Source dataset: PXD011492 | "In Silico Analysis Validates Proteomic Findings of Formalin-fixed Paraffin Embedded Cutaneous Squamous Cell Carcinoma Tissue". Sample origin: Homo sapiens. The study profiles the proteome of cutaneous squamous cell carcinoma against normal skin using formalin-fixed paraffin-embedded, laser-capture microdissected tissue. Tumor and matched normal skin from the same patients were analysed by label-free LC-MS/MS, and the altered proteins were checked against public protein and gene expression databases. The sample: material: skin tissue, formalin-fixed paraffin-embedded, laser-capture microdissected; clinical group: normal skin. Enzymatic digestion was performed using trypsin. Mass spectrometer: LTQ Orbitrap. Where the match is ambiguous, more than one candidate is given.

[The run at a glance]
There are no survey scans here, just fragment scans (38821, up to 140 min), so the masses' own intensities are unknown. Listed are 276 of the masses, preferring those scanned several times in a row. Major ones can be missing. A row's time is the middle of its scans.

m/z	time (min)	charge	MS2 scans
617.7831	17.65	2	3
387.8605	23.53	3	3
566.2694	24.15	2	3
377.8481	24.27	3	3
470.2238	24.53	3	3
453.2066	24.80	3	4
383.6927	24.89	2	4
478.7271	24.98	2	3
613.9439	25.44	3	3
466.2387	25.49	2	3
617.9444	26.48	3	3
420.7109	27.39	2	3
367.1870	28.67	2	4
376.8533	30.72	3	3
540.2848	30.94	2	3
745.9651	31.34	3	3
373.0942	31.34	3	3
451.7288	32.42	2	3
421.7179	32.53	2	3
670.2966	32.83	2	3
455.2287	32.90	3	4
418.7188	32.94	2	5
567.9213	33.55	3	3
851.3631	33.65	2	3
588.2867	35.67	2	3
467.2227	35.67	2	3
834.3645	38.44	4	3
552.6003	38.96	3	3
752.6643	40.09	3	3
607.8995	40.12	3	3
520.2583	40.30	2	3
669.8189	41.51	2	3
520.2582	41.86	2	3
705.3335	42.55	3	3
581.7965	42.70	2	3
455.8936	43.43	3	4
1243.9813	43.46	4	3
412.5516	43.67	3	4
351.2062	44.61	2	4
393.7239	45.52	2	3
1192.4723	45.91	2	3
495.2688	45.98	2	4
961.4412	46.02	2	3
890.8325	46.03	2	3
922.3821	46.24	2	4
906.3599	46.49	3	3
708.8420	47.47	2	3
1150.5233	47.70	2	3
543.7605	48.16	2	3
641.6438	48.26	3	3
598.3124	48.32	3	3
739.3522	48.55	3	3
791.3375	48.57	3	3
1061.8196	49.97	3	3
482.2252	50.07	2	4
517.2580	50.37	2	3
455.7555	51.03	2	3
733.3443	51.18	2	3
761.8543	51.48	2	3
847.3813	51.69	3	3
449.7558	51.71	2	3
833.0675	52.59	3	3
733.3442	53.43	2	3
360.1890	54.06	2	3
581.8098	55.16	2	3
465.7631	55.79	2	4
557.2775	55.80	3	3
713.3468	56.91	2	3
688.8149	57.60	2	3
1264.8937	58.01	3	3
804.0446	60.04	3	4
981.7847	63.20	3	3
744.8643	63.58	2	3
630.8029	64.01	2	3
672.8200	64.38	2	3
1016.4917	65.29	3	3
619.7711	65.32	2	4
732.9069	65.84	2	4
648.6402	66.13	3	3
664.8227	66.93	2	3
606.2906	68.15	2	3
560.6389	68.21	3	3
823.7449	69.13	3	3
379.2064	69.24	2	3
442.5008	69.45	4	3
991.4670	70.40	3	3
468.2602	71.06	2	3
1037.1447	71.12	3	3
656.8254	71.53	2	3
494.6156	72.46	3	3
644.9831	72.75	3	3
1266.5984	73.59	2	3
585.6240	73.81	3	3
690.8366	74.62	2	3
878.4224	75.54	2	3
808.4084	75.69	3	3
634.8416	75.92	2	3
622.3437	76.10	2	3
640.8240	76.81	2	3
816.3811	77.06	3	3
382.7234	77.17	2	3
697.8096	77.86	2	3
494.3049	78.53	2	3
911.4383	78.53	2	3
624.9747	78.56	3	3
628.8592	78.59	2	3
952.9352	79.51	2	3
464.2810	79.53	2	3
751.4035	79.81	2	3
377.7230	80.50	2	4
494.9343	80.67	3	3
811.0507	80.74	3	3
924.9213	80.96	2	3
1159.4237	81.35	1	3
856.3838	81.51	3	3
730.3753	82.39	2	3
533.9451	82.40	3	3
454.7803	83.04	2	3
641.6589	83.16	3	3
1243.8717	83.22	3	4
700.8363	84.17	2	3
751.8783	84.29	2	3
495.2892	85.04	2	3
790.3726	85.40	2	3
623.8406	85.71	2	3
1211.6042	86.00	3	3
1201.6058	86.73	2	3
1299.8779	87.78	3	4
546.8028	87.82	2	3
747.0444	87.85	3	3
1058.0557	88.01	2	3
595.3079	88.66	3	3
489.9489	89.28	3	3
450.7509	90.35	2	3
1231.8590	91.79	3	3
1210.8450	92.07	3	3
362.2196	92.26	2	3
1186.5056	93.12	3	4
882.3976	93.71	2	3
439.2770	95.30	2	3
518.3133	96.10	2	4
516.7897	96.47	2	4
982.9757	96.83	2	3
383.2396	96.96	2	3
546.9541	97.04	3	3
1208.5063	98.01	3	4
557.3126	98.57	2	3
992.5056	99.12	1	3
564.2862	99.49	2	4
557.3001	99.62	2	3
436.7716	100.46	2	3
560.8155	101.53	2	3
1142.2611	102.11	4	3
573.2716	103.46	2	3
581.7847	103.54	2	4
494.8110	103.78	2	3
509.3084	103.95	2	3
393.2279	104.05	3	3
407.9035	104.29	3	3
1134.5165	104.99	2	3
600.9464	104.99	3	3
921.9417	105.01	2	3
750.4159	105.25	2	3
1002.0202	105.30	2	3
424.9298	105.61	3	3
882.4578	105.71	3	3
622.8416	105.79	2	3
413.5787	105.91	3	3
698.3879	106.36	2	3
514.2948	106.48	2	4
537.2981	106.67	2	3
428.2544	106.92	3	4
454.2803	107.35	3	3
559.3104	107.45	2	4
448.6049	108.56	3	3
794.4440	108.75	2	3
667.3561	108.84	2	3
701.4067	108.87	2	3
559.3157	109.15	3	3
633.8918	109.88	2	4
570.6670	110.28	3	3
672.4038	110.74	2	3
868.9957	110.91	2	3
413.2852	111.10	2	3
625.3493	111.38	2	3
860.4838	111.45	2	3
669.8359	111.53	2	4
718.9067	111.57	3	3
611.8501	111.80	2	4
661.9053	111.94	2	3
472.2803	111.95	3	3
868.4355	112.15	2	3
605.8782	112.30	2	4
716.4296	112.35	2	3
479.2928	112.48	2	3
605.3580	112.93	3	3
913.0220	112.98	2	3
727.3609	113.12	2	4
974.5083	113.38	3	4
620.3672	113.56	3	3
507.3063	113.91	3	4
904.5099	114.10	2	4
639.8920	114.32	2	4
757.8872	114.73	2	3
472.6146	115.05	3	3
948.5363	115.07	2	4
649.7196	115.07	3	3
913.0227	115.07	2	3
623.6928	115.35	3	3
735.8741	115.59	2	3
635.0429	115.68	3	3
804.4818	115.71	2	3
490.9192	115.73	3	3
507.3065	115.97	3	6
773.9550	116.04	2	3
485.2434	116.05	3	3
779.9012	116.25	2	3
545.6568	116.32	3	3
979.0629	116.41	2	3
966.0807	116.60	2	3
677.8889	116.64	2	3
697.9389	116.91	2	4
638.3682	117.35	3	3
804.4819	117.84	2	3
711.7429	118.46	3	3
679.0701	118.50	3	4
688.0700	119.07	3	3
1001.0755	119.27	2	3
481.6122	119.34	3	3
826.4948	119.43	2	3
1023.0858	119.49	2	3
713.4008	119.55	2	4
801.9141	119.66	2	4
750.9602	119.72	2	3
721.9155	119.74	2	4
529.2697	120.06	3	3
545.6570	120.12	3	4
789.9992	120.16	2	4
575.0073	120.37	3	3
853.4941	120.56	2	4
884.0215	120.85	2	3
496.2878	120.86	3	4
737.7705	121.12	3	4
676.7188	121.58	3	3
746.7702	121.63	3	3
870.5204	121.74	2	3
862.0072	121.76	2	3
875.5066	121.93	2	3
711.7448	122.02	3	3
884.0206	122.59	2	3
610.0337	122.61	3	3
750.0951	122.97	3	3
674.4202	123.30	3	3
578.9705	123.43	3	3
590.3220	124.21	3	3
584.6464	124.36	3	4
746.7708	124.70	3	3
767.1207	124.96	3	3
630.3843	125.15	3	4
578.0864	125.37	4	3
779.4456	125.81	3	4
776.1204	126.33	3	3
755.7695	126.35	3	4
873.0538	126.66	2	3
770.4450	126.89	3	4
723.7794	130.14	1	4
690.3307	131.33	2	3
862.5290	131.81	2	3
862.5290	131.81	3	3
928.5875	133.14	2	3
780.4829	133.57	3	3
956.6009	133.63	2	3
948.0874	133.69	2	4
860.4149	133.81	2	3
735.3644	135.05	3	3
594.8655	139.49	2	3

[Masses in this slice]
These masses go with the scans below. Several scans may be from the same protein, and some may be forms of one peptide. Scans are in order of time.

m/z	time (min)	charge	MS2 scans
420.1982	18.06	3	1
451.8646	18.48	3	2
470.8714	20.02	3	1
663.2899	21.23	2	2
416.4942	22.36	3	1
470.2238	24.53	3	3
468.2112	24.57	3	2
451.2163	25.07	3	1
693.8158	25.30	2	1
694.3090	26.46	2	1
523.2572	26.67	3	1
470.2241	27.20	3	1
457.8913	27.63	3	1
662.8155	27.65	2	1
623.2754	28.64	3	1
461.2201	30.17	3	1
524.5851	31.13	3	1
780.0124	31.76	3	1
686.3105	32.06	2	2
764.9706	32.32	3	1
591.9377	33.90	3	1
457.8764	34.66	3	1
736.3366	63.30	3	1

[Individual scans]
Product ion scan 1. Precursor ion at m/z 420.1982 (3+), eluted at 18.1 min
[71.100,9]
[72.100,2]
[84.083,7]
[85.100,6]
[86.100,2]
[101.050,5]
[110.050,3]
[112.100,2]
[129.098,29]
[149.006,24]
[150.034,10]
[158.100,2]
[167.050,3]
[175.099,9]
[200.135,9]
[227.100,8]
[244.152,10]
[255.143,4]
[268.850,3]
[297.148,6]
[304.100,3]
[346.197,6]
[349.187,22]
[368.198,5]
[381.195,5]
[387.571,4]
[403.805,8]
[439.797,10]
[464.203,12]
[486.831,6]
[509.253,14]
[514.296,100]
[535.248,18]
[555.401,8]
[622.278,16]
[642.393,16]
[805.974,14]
Assigned peaks:
349.187 y3
535.248 y5
622.278 y6
509.253 b4
464.203 y4
175.099 y3^2
381.195 b3
Call: SRHQQSADSSR
Certainty: secure

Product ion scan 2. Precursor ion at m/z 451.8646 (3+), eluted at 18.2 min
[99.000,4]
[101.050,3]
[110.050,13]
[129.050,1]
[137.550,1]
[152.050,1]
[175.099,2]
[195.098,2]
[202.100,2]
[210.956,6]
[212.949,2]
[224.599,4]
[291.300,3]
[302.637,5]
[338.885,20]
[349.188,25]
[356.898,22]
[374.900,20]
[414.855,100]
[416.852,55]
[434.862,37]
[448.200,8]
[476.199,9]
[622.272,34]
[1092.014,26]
Assigned peaks:
622.272 y6
349.188 y3
476.199 b5
302.637 b6^2
Call: HGSGHQQSADSSR
Certainty: probable

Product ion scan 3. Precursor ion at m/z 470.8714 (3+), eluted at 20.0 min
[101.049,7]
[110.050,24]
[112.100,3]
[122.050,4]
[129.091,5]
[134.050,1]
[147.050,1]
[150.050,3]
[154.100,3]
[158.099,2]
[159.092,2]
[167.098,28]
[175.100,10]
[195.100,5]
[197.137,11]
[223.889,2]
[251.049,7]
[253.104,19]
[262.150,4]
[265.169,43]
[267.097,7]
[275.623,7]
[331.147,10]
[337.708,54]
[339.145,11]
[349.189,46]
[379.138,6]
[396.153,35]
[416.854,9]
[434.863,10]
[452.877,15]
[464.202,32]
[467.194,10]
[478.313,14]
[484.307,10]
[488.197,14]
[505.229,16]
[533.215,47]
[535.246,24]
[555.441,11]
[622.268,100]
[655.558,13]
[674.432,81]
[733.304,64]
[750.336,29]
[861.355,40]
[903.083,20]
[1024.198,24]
Assigned peaks:
622.268 y6
733.304 y7-NH3
533.215 b5
349.189 y3
861.355 y8-NH3
464.202 y4
750.336 y7
535.246 y5
505.229 a5
339.145 b3
331.147 b6^2
262.150 y2
Call: (cam)-HGSGHQQSADSSR
Certainty: uncertain
Lower-ranked matches: HGSGH(cam)QQSADSSR (outside chance); H(cam)GSGHQQSADSSR (outside chance)
These differ only in where the modification sits.

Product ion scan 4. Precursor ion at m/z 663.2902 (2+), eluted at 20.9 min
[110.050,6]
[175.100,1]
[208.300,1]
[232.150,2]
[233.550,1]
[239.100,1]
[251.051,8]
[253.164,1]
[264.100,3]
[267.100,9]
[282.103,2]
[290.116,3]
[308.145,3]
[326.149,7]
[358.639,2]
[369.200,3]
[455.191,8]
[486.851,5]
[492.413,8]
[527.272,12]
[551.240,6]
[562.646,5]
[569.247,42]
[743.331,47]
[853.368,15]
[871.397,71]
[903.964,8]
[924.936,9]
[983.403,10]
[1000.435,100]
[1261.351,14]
Assigned peaks:
1000.435 y9
871.397 y8
743.331 y7
569.247 y10^2
527.272 y5
983.403 y9-NH3
455.191 b4
326.149 b3
369.200 y3
Call: STHEQSESAHGR
Certainty: secure

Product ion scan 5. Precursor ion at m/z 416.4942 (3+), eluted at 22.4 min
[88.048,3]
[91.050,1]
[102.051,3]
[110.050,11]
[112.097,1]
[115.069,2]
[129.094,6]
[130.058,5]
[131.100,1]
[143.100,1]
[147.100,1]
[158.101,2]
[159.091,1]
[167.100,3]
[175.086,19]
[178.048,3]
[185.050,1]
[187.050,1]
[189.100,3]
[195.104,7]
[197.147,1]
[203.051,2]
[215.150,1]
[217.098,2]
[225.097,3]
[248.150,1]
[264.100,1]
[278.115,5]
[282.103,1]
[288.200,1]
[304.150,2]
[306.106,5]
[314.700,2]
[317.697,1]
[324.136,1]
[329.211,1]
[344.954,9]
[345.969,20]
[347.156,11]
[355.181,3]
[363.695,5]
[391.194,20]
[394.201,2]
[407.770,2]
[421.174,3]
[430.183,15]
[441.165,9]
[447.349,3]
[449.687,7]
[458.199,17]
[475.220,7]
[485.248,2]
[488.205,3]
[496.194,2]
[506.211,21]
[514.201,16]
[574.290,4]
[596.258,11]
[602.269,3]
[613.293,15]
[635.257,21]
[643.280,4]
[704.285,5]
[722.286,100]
Assigned peaks:
722.286 y6
506.211 y4
635.257 y5
391.194 y3
514.201 y9-H2O^2
430.183 y7^2
449.687 y8-H2O^2
704.285 y6-H2O
488.205 y4-H2O
421.174 y7-H2O^2
225.097 internal HS
Call: DSEGHSEDSER
Certainty: probable

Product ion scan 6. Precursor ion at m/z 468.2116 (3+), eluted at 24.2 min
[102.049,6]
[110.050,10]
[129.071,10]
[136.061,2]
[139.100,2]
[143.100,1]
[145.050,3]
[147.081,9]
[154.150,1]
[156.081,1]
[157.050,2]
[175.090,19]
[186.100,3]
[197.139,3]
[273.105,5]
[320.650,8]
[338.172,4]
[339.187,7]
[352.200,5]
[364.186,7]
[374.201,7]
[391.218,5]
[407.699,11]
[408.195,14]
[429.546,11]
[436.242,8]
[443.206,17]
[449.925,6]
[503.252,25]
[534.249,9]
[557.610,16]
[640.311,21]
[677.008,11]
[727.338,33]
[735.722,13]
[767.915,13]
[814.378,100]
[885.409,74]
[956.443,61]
Assigned peaks:
814.378 y7
885.409 y8
956.443 y9
727.338 y6
503.252 y4
640.311 y5
443.206 y8^2
534.249 y10-NH3^2
Call: SSSGQAASSHEQAR
Certainty: probable

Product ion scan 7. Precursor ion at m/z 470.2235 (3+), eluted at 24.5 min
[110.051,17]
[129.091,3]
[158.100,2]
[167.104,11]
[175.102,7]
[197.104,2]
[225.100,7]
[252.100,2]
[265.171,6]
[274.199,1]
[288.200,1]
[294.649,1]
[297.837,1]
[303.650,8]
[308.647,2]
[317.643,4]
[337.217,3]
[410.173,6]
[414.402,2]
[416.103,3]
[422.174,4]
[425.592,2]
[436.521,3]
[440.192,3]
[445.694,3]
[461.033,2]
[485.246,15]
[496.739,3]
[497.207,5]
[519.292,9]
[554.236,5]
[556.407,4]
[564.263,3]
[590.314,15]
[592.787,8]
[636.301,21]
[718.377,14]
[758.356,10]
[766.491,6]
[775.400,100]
Assigned peaks:
775.400 y8
636.301 y13^2
485.246 y9^2
590.314 y6
718.377 y7
519.292 y5
592.787 y12^2
225.100 b2
410.173 b8^2
317.643 b6^2
422.174 b5-H2O
445.694 b9^2
440.192 b5
197.104 a2
Call: HSGTGH(cam)GQASSAVR
Certainty: uncertain

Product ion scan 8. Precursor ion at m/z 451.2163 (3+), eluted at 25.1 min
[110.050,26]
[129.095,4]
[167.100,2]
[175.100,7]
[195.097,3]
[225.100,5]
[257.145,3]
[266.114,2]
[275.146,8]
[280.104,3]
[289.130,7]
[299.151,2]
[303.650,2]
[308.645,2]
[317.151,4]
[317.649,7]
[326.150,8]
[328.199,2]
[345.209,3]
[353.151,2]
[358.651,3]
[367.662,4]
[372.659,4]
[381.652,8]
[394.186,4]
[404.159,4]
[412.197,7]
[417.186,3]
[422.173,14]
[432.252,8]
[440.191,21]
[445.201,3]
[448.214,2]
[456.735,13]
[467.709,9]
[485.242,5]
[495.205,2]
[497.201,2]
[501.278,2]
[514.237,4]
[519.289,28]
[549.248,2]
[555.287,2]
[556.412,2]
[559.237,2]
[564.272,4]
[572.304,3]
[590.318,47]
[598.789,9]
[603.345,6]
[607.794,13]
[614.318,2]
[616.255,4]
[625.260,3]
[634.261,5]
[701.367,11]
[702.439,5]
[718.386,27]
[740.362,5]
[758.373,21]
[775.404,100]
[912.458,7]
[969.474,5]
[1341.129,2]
Assigned peaks:
775.404 y8
590.318 y6
519.289 y5
718.386 y7
758.373 y8-NH3
440.191 b5
422.173 b5-H2O
607.794 y13^2
456.735 y9^2
701.367 y7-NH3
598.789 y13-H2O^2
432.252 y4
912.458 y9
289.130 b6^2
225.100 b2
969.474 y10
634.261 b7
485.242 y10^2
616.255 b7-H2O
564.272 y12^2
372.659 b8-H2O^2
417.186 b9^2
572.304 y6-H2O
555.287 y12-H2O^2
495.205 b11-H2O^2
328.199 y3-NH3
501.278 y5-H2O
448.214 y9-NH3^2
559.237 b6-H2O
Call: HSGTGHGQASSAVR
Certainty: secure

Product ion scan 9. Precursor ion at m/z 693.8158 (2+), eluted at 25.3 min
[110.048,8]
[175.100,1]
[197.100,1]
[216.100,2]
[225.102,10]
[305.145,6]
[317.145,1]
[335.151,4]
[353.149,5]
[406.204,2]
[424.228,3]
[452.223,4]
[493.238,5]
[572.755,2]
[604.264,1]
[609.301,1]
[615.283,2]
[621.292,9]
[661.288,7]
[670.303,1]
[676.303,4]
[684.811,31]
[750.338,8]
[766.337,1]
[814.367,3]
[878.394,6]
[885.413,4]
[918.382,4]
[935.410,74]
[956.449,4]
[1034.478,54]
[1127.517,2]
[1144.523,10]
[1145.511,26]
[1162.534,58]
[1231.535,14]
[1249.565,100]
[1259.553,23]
Assigned peaks:
1249.565 y12
935.410 y9
1162.534 y11
1034.478 y10
684.811 parent-H2O^2
1145.511 y11-NH3
225.102 b2
1144.523 y11-H2O
621.292 y6
750.338 y7
878.394 y8
493.238 y5
918.382 y9-NH3
452.223 b4
335.151 b3-H2O
424.228 a4
406.204 y4
197.100 a2
604.264 y6-NH3
766.337 b7
Call: HSQVGQEQSSGSR
Certainty: secure

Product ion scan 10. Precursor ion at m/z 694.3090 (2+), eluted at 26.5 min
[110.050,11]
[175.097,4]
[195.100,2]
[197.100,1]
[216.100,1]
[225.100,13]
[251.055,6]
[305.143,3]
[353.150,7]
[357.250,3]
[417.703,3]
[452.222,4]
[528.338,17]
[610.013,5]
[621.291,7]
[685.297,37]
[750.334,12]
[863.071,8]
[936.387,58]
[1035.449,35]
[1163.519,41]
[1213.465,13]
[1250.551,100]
Against scan 9, this peptide measures about 0.99 Da heavier. Recurring here: scan 9's b2, b4, y6 and y7. Shifted by that mass: that scan's y9 to 936.387, y11 to 1163.519, y12 to 1250.551.
Assigned peaks:
1250.551 y12
936.387 y9
1163.519 y11
685.297 parent-H2O^2
225.100 b2
750.334 y7
621.291 y6
353.150 b3
452.222 b4
197.100 a2
Call: HSQVGQ(deam)EQSSGSR
Certainty: probable

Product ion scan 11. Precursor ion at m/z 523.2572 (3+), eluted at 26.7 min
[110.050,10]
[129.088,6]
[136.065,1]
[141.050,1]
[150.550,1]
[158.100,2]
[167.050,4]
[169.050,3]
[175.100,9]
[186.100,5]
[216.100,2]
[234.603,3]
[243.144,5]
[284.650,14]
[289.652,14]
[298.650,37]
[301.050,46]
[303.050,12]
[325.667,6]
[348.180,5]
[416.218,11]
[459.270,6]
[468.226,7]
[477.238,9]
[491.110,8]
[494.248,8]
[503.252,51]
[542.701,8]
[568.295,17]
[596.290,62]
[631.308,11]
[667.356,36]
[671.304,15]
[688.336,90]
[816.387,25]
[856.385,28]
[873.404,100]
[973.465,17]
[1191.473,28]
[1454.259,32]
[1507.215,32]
Assigned peaks:
873.404 y9
688.336 y7
596.290 b5
503.252 y5
298.650 b5^2
856.385 y9-NH3
816.387 y8
671.304 y7-NH3
631.308 y6
416.218 y4
494.248 y14^3
468.226 b4
348.180 b6^2
Call: SRHSQVGQGQSSGPR
Certainty: secure

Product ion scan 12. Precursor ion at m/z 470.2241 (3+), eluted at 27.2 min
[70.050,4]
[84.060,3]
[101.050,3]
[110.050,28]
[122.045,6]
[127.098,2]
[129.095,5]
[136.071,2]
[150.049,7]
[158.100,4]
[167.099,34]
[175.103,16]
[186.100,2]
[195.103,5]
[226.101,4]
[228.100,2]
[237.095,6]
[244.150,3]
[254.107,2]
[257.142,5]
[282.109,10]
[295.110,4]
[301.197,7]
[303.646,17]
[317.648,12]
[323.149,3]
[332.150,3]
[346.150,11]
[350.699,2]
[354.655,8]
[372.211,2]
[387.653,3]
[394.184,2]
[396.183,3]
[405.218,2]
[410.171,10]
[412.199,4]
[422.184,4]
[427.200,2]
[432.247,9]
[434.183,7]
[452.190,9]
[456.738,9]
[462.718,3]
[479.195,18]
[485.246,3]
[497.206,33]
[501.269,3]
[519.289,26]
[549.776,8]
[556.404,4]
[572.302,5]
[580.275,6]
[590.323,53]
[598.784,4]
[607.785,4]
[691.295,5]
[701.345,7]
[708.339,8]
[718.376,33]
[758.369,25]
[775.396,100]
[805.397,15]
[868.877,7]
Assigned peaks:
775.396 y8
590.323 y6
497.206 b5
718.376 y7
519.289 y5
758.369 y8-NH3
479.195 b5-H2O
346.150 b7^2
410.171 b8^2
456.738 y9^2
701.345 y7-NH3
691.295 b7
598.784 y13-H2O^2
422.184 b4-H2O
501.269 y5-H2O
485.246 y10^2
394.184 internal HGQA
Call: (cam)-HSGTGHGQASSAVR
Certainty: outside chance
Lower-ranked matches: H(cam)SGTGHGQASSAVR (outside chance)
These differ only in where the modification sits.

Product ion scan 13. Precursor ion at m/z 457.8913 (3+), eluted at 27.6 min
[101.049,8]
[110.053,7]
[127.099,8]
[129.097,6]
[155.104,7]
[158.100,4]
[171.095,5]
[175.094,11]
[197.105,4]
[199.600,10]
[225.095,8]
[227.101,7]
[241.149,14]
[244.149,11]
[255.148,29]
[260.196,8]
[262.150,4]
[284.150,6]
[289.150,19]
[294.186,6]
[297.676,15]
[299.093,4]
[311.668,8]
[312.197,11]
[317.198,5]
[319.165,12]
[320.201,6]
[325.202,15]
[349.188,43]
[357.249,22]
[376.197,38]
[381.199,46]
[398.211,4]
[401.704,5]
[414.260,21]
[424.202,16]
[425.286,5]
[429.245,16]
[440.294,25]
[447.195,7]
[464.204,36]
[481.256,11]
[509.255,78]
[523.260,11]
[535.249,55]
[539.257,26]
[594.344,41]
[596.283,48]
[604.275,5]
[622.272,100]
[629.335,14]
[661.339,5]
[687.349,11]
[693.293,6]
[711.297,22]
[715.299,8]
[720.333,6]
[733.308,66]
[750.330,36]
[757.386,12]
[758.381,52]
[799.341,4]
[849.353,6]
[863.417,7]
Assigned peaks:
622.272 y6
509.255 b4
733.308 y7-NH3
535.249 y5
381.199 b3
349.188 y3
464.204 y4
750.330 y7
175.094 y3^2
311.668 b5^2
863.417 y8
604.275 y6-H2O
262.150 y2
Call: SRHQLQSADSSR
Certainty: secure

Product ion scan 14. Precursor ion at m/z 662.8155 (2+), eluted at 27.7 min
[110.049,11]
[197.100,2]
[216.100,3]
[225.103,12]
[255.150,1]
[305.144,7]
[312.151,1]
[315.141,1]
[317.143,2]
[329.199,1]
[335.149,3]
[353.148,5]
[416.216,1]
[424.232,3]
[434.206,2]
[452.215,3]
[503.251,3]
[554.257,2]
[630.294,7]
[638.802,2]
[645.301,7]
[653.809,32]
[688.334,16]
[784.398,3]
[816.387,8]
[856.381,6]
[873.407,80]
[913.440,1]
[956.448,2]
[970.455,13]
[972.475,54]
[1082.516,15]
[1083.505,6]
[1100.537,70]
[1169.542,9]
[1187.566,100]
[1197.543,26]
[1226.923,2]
Compared with scan 11, the neutral mass is about 243.13 Da lighter. Recurring here: that scan's y4, y5, y7, y8 and y9. Shifted by that mass: that scan's b5 to 353.148 (b3 here).
Assigned peaks:
1187.566 y12
873.407 y9
1100.537 y11
972.475 y10
653.809 parent-H2O^2
688.334 y7
1082.516 y11-H2O
1169.542 y12-H2O
816.387 y8
856.381 y9-NH3
1083.505 y11-NH3
353.148 b3
503.251 y5
335.149 b3-H2O
452.215 b4
434.206 b4-H2O
197.100 a2
416.216 y4
Call: HSQVGQGQSSGPR
Certainty: secure

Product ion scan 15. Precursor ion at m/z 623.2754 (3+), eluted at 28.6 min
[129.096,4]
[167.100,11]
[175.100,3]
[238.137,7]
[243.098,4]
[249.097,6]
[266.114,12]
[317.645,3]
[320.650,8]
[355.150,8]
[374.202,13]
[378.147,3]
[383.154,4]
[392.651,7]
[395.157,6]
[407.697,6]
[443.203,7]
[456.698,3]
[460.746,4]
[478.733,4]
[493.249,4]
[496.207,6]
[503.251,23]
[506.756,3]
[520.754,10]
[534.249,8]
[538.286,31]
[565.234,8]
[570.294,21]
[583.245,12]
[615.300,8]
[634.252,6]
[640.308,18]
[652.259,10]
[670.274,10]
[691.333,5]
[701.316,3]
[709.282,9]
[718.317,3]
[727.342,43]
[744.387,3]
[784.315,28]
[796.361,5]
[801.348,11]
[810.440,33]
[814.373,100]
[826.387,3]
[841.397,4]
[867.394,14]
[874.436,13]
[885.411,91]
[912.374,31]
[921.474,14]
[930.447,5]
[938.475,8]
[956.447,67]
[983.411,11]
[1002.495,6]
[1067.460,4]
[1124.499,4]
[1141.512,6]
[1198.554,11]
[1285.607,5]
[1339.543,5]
Assigned peaks:
814.373 y7
885.411 y8
956.447 y9
727.342 y6
912.374 b9
784.315 b8
503.251 y4
640.308 y5
867.394 y8-H2O
583.245 b5
983.411 b10
1198.554 y12
652.259 b6-H2O
670.274 b6
709.282 b7-H2O
565.234 b5-H2O
534.249 y10-NH3^2
355.150 b7-H2O^2
443.203 y8^2
496.207 b4
395.157 b3
407.697 y7^2
1141.512 y11
796.361 y7-H2O
1285.607 y13
1124.499 y11-NH3
478.733 y9^2
1067.460 y10-NH3
456.698 b9^2
Call: (cam)-HAETSSGGQAASSHEQAR
Certainty: uncertain
Lower-ranked matches: H(cam)AETSSGGQAASSHEQAR (outside chance)
These differ only in where the modification sits.

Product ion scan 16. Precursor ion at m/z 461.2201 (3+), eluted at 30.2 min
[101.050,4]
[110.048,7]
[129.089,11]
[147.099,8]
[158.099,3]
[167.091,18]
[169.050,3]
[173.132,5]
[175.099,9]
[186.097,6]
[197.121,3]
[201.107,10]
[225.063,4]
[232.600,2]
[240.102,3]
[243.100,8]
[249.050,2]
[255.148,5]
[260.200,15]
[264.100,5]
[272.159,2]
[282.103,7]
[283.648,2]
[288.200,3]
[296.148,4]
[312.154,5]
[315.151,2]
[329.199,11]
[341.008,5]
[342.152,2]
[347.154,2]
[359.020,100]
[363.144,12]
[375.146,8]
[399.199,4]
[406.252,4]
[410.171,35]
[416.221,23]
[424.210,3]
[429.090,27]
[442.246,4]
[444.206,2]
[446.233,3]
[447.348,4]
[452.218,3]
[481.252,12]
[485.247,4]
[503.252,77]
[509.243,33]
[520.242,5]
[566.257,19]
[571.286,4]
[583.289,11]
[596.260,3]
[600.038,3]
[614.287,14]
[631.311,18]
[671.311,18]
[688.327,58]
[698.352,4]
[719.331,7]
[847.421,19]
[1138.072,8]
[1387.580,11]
Against scan 14, this peptide measures about 57.02 Da heavier. The peaks in common include scan 14's y4, y5 and y7. Moved by the same mass: scan 14's b3 to 410.171, b4 to 509.243.
Assigned peaks:
503.252 y5
688.327 y7
410.171 b3
509.243 b4
416.221 y4
566.257 b5
671.311 y7-NH3
631.311 y6
167.091 a1
614.287 y6-NH3
329.199 y3
255.148 y2-NH3
485.247 y5-H2O
399.199 y4-NH3
Call: (cam)-HSQVGQGQSSGPR
Certainty: uncertain
Lower-ranked matches: H(cam)SQVGQGQSSGPR (outside chance)
These differ only in where the modification sits.

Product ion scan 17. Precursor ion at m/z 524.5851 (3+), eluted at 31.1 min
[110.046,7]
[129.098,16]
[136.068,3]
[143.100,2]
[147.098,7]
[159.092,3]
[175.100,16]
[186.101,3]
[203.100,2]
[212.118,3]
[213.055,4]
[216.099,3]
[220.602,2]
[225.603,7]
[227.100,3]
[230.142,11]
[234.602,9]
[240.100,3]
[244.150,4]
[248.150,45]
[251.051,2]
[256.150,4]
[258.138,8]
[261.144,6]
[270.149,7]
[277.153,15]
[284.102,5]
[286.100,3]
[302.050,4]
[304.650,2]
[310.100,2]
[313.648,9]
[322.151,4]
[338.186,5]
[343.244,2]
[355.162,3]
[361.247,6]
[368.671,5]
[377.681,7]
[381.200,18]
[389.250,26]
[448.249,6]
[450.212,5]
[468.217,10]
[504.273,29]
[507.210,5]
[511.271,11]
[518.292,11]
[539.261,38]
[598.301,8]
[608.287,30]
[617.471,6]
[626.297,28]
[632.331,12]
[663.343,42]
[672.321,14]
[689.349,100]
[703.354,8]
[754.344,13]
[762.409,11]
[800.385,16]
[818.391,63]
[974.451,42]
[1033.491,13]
Assigned peaks:
689.349 y6
818.391 y7
539.261 b5
608.287 b6-H2O
504.273 y4
626.297 b6
389.250 y3
381.200 b3
800.385 y7-H2O
672.321 y6-NH3
1033.491 y9
754.344 b7
632.331 y5
511.271 a5
313.648 b6^2
598.301 a6
377.681 b7^2
450.212 b4-H2O
368.671 b7-H2O^2
304.650 b6-H2O^2
Call: SRHSASQEGQDTIR
Certainty: secure

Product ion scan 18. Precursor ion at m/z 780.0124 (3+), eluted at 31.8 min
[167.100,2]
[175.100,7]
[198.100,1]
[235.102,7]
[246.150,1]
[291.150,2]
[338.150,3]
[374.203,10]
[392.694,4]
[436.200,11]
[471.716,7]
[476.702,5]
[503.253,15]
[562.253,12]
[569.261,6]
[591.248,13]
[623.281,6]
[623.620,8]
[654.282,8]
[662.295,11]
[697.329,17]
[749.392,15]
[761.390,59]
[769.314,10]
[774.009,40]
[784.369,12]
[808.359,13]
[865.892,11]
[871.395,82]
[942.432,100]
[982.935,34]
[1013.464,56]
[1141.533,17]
Assigned peaks:
942.432 y8
871.395 y7
1013.464 y9
774.009 parent-H2O^3
982.935 b20^2
697.329 y5
1141.533 y10
503.253 y4
808.359 b8
591.248 b6-NH3
784.369 y6
562.253 y10-H2O^2
436.200 y7^2
865.892 y17^2
662.295 b7-NH3
769.314 b17-NH3^2
654.282 b14-H2O^2
471.716 y8^2
392.694 y6^2
246.150 y2
Call: QSGTPHAETSSGGQAASSH(cam)EQAR
Certainty: uncertain

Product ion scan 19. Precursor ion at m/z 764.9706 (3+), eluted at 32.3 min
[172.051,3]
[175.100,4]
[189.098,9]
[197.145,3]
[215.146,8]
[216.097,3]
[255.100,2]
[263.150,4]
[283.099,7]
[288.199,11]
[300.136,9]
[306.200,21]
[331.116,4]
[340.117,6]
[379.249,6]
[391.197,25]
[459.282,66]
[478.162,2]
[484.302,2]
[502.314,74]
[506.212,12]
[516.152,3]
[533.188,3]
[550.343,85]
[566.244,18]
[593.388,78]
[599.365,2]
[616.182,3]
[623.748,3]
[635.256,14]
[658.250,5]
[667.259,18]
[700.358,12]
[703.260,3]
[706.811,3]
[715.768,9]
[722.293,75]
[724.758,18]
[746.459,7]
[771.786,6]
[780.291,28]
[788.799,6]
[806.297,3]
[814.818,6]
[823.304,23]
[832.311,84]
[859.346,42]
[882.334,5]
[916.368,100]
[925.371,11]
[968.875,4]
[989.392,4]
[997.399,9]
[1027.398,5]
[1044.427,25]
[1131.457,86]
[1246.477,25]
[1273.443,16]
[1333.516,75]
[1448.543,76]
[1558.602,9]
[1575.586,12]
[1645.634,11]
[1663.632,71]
Assigned peaks:
916.368 y8
1131.457 y10
832.311 y15^2
1448.543 y13
1333.516 y12
722.293 y6
1663.632 y15
859.346 y7
780.291 y14-NH3^2
1044.427 y9
391.197 y3
1246.477 y11
823.304 y15-H2O^2
566.244 y10^2
667.259 y12^2
635.256 y5
506.212 y4
1645.634 y15-H2O
925.371 y17^2
300.136 b2
997.399 y19^2
1558.602 y14-H2O
715.768 y13-H2O^2
283.099 b2-NH3
340.117 b3-NH3
788.799 y14^2
1027.398 y9-NH3
658.250 y12-H2O^2
968.875 y18^2
623.748 y11^2
216.097 internal SQ
Call: (cam)-NQGSSVSQDSDSQGHSEDSER
Certainty: favoured

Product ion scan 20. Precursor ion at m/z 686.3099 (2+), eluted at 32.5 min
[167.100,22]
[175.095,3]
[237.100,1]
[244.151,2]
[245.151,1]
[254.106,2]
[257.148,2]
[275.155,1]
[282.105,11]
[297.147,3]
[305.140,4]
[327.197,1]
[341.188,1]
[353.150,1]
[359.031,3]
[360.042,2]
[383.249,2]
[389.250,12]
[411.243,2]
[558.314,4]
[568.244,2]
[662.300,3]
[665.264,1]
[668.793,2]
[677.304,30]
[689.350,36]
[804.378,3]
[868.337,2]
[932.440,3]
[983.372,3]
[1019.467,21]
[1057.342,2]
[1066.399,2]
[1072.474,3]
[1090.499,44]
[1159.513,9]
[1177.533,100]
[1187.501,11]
Assigned peaks:
1177.533 y11
1090.499 y10
689.350 y6
677.304 parent-H2O^2
1019.467 y9
389.250 y3
1159.513 y11-H2O
1072.474 y10-H2O
932.440 y8
983.372 b9
804.378 y7
1066.399 b10-H2O
868.337 b8
568.244 b5
665.264 b6-H2O
353.150 b3
Call: H(cam)SASQDGQDTIR
Certainty: favoured
Lower-ranked matches: (cam)-HSASQDGQDTIR (outside chance)
These differ only in where the modification sits.

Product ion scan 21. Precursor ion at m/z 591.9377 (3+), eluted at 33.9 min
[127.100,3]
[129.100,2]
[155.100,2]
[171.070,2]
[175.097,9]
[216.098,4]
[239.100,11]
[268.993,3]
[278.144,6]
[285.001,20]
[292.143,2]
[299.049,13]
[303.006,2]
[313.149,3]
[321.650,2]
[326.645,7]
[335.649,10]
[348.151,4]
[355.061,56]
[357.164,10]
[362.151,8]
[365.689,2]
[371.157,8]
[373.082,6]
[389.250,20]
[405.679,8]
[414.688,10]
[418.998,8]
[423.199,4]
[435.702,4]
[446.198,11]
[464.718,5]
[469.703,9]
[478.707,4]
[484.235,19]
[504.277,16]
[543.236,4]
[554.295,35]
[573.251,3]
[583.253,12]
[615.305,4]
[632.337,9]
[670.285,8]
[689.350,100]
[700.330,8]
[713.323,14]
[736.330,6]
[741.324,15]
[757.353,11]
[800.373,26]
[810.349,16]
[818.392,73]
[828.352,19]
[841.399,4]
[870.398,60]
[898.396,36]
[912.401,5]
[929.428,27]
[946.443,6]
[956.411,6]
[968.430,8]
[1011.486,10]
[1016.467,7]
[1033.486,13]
Relative to scan 17, this peptide measures about 202.06 Da heavier. Recurring here: scan 17's y3, y4, y5, y6, y7 and y9. Moved by the same mass, divided by the ion's charge: that scan's b3 to 583.253 (b5 here), b5 to 741.324 (b7 here), b6 to 828.352 (b8 here), b7 to 956.411 (b9 here), b7^2 to 478.707 (b9^2 here).
Assigned peaks:
689.350 y6
818.392 y7
929.428 y8-NH3
389.250 y3
828.352 b8
810.349 b8-H2O
504.277 y4
741.324 b7
1033.486 y9
583.253 b5
446.198 b4
335.649 b6^2
414.688 b8^2
632.337 y5
469.703 b9-H2O^2
405.679 b8-H2O^2
670.285 b6
326.645 b6-H2O^2
1016.467 y9-NH3
956.411 b9
946.443 y8
543.236 b10^2
216.098 internal SQ
615.305 y5-NH3
478.707 b9^2
Call: DSSRHSASQEGQDTIR
Certainty: secure

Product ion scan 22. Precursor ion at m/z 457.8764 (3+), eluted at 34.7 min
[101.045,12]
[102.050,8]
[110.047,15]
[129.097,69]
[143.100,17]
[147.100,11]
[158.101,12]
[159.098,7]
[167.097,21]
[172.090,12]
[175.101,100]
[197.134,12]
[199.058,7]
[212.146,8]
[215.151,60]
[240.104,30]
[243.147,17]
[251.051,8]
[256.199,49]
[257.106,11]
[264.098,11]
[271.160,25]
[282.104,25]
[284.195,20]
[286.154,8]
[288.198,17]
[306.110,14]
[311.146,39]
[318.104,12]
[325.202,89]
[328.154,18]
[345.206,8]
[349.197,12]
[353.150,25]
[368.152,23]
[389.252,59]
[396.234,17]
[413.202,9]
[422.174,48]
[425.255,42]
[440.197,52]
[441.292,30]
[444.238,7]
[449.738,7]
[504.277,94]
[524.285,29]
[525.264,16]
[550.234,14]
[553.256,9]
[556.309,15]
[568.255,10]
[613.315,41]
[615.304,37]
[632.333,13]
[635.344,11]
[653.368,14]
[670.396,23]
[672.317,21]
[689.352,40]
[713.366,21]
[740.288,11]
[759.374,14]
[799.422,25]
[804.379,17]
Assigned peaks:
504.277 y4
389.252 y3
440.197 b4
422.174 b4-H2O
689.352 y6
615.304 y5-NH3
353.150 b3
672.317 y6-NH3
804.379 y7
288.198 y2
550.234 b5-H2O
632.333 y5
740.288 b7
568.255 b5
Call: (cam)-HSASQDGQDTIR
Certainty: uncertain
Lower-ranked matches: H(cam)SASQDGQDTIR (outside chance)
These differ only in where the modification sits.

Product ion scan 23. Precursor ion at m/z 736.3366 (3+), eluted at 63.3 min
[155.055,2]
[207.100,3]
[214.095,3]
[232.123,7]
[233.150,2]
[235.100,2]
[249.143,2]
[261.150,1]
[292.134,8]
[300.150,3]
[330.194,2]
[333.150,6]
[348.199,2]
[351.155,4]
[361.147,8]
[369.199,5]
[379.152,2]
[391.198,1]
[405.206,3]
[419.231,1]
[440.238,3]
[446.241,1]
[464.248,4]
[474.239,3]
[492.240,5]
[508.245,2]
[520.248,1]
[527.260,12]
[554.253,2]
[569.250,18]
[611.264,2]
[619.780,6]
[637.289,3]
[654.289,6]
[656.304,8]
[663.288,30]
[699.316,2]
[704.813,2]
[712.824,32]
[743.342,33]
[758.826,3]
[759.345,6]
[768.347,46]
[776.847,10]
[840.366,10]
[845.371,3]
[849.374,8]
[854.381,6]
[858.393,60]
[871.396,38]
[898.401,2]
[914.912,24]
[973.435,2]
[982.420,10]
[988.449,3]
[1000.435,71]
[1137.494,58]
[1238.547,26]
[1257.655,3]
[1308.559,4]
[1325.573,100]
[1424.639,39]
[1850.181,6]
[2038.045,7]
Assigned peaks:
1325.573 y12
1000.435 y9
858.393 y15^2
1137.494 y10
768.347 y14-NH3^2
1424.639 y13
871.396 y8
743.342 y7
712.824 y13^2
663.288 y12^2
1238.547 y11
914.912 y16^2
569.250 y10^2
527.260 y5
776.847 y14^2
982.420 y9-H2O
361.147 b4-H2O
656.304 y6
849.374 y15-H2O^2
619.780 y11^2
854.381 y8-NH3
654.289 y12-H2O^2
369.199 y3
492.240 b5
1308.559 y12-NH3
464.248 a5
637.289 b6-H2O
440.238 y4
474.239 b5-H2O
988.449 b18^2
379.152 b4
611.264 y11-NH3^2
Call: SGSFIYQVSTHEQSESAHGR
Certainty: uncertain
Lower-ranked matches: SGSFLYQVSTHEQSESAHGR (uncertain)
The I/L forms fit the peaks equally well.

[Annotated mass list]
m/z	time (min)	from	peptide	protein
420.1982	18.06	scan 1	SRHQQSADSSR	FLG
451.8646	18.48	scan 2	HGSGHQQSADSSR	FLG
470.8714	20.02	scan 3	(cam)-HGSGHQQSADSSR (only a guess)	FLG, if the peptide is right
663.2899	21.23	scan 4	STHEQSESAHGR	FLG
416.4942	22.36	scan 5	DSEGHSEDSER	FLG
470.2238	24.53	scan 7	HSGTGH(cam)GQASSAVR (uncertain)	FLG, if the peptide is right
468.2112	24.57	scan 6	SSSGQAASSHEQAR	FLG
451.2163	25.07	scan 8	HSGTGHGQASSAVR	FLG
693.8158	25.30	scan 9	HSQVGQEQSSGSR	FLG
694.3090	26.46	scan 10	HSQVGQ(deam)EQSSGSR	FLG
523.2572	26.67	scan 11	SRHSQVGQGQSSGPR	FLG
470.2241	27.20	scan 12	(cam)-HSGTGHGQASSAVR (only a guess)	FLG, if the peptide is right
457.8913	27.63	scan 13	SRHQLQSADSSR	FLG
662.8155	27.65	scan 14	HSQVGQGQSSGPR	FLG
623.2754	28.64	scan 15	(cam)-HAETSSGGQAASSHEQAR (uncertain)	FLG, if the peptide is right
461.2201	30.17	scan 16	(cam)-HSQVGQGQSSGPR (uncertain)	FLG, if the peptide is right
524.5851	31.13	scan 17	SRHSASQEGQDTIR	FLG
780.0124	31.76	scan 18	QSGTPHAETSSGGQAASSH(cam)EQAR (only a guess)	FLG, if the peptide is right
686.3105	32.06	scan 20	H(cam)SASQDGQDTIR (site uncertain)	FLG
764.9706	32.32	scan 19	(cam)-NQGSSVSQDSDSQGHSEDSER (uncertain)	FLG, if the peptide is right
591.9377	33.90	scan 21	DSSRHSASQEGQDTIR	FLG
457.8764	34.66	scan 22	(cam)-HSASQDGQDTIR (uncertain)	FLG, if the peptide is right
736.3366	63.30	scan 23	SGSFIYQVSTHEQSESAHGR (I or L uncertain)	FLG

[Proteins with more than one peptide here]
- Scans 1, 2, 4, 5, 6, 8, 9, 10, 11, 13, 14, 17, 20, 21 and 23: 14 peptides of Filaggrin (FLG, P20930). These scans cover residues 302-312, 384-396, 502-517, 598-612, 688-701, 710-735, 831-842, 1035-1045, 1114-1133 and 1249-1261 of its 4061 residues. Scans 3, 7, 12, 15, 16, 18, 19 and 22 may belong here too.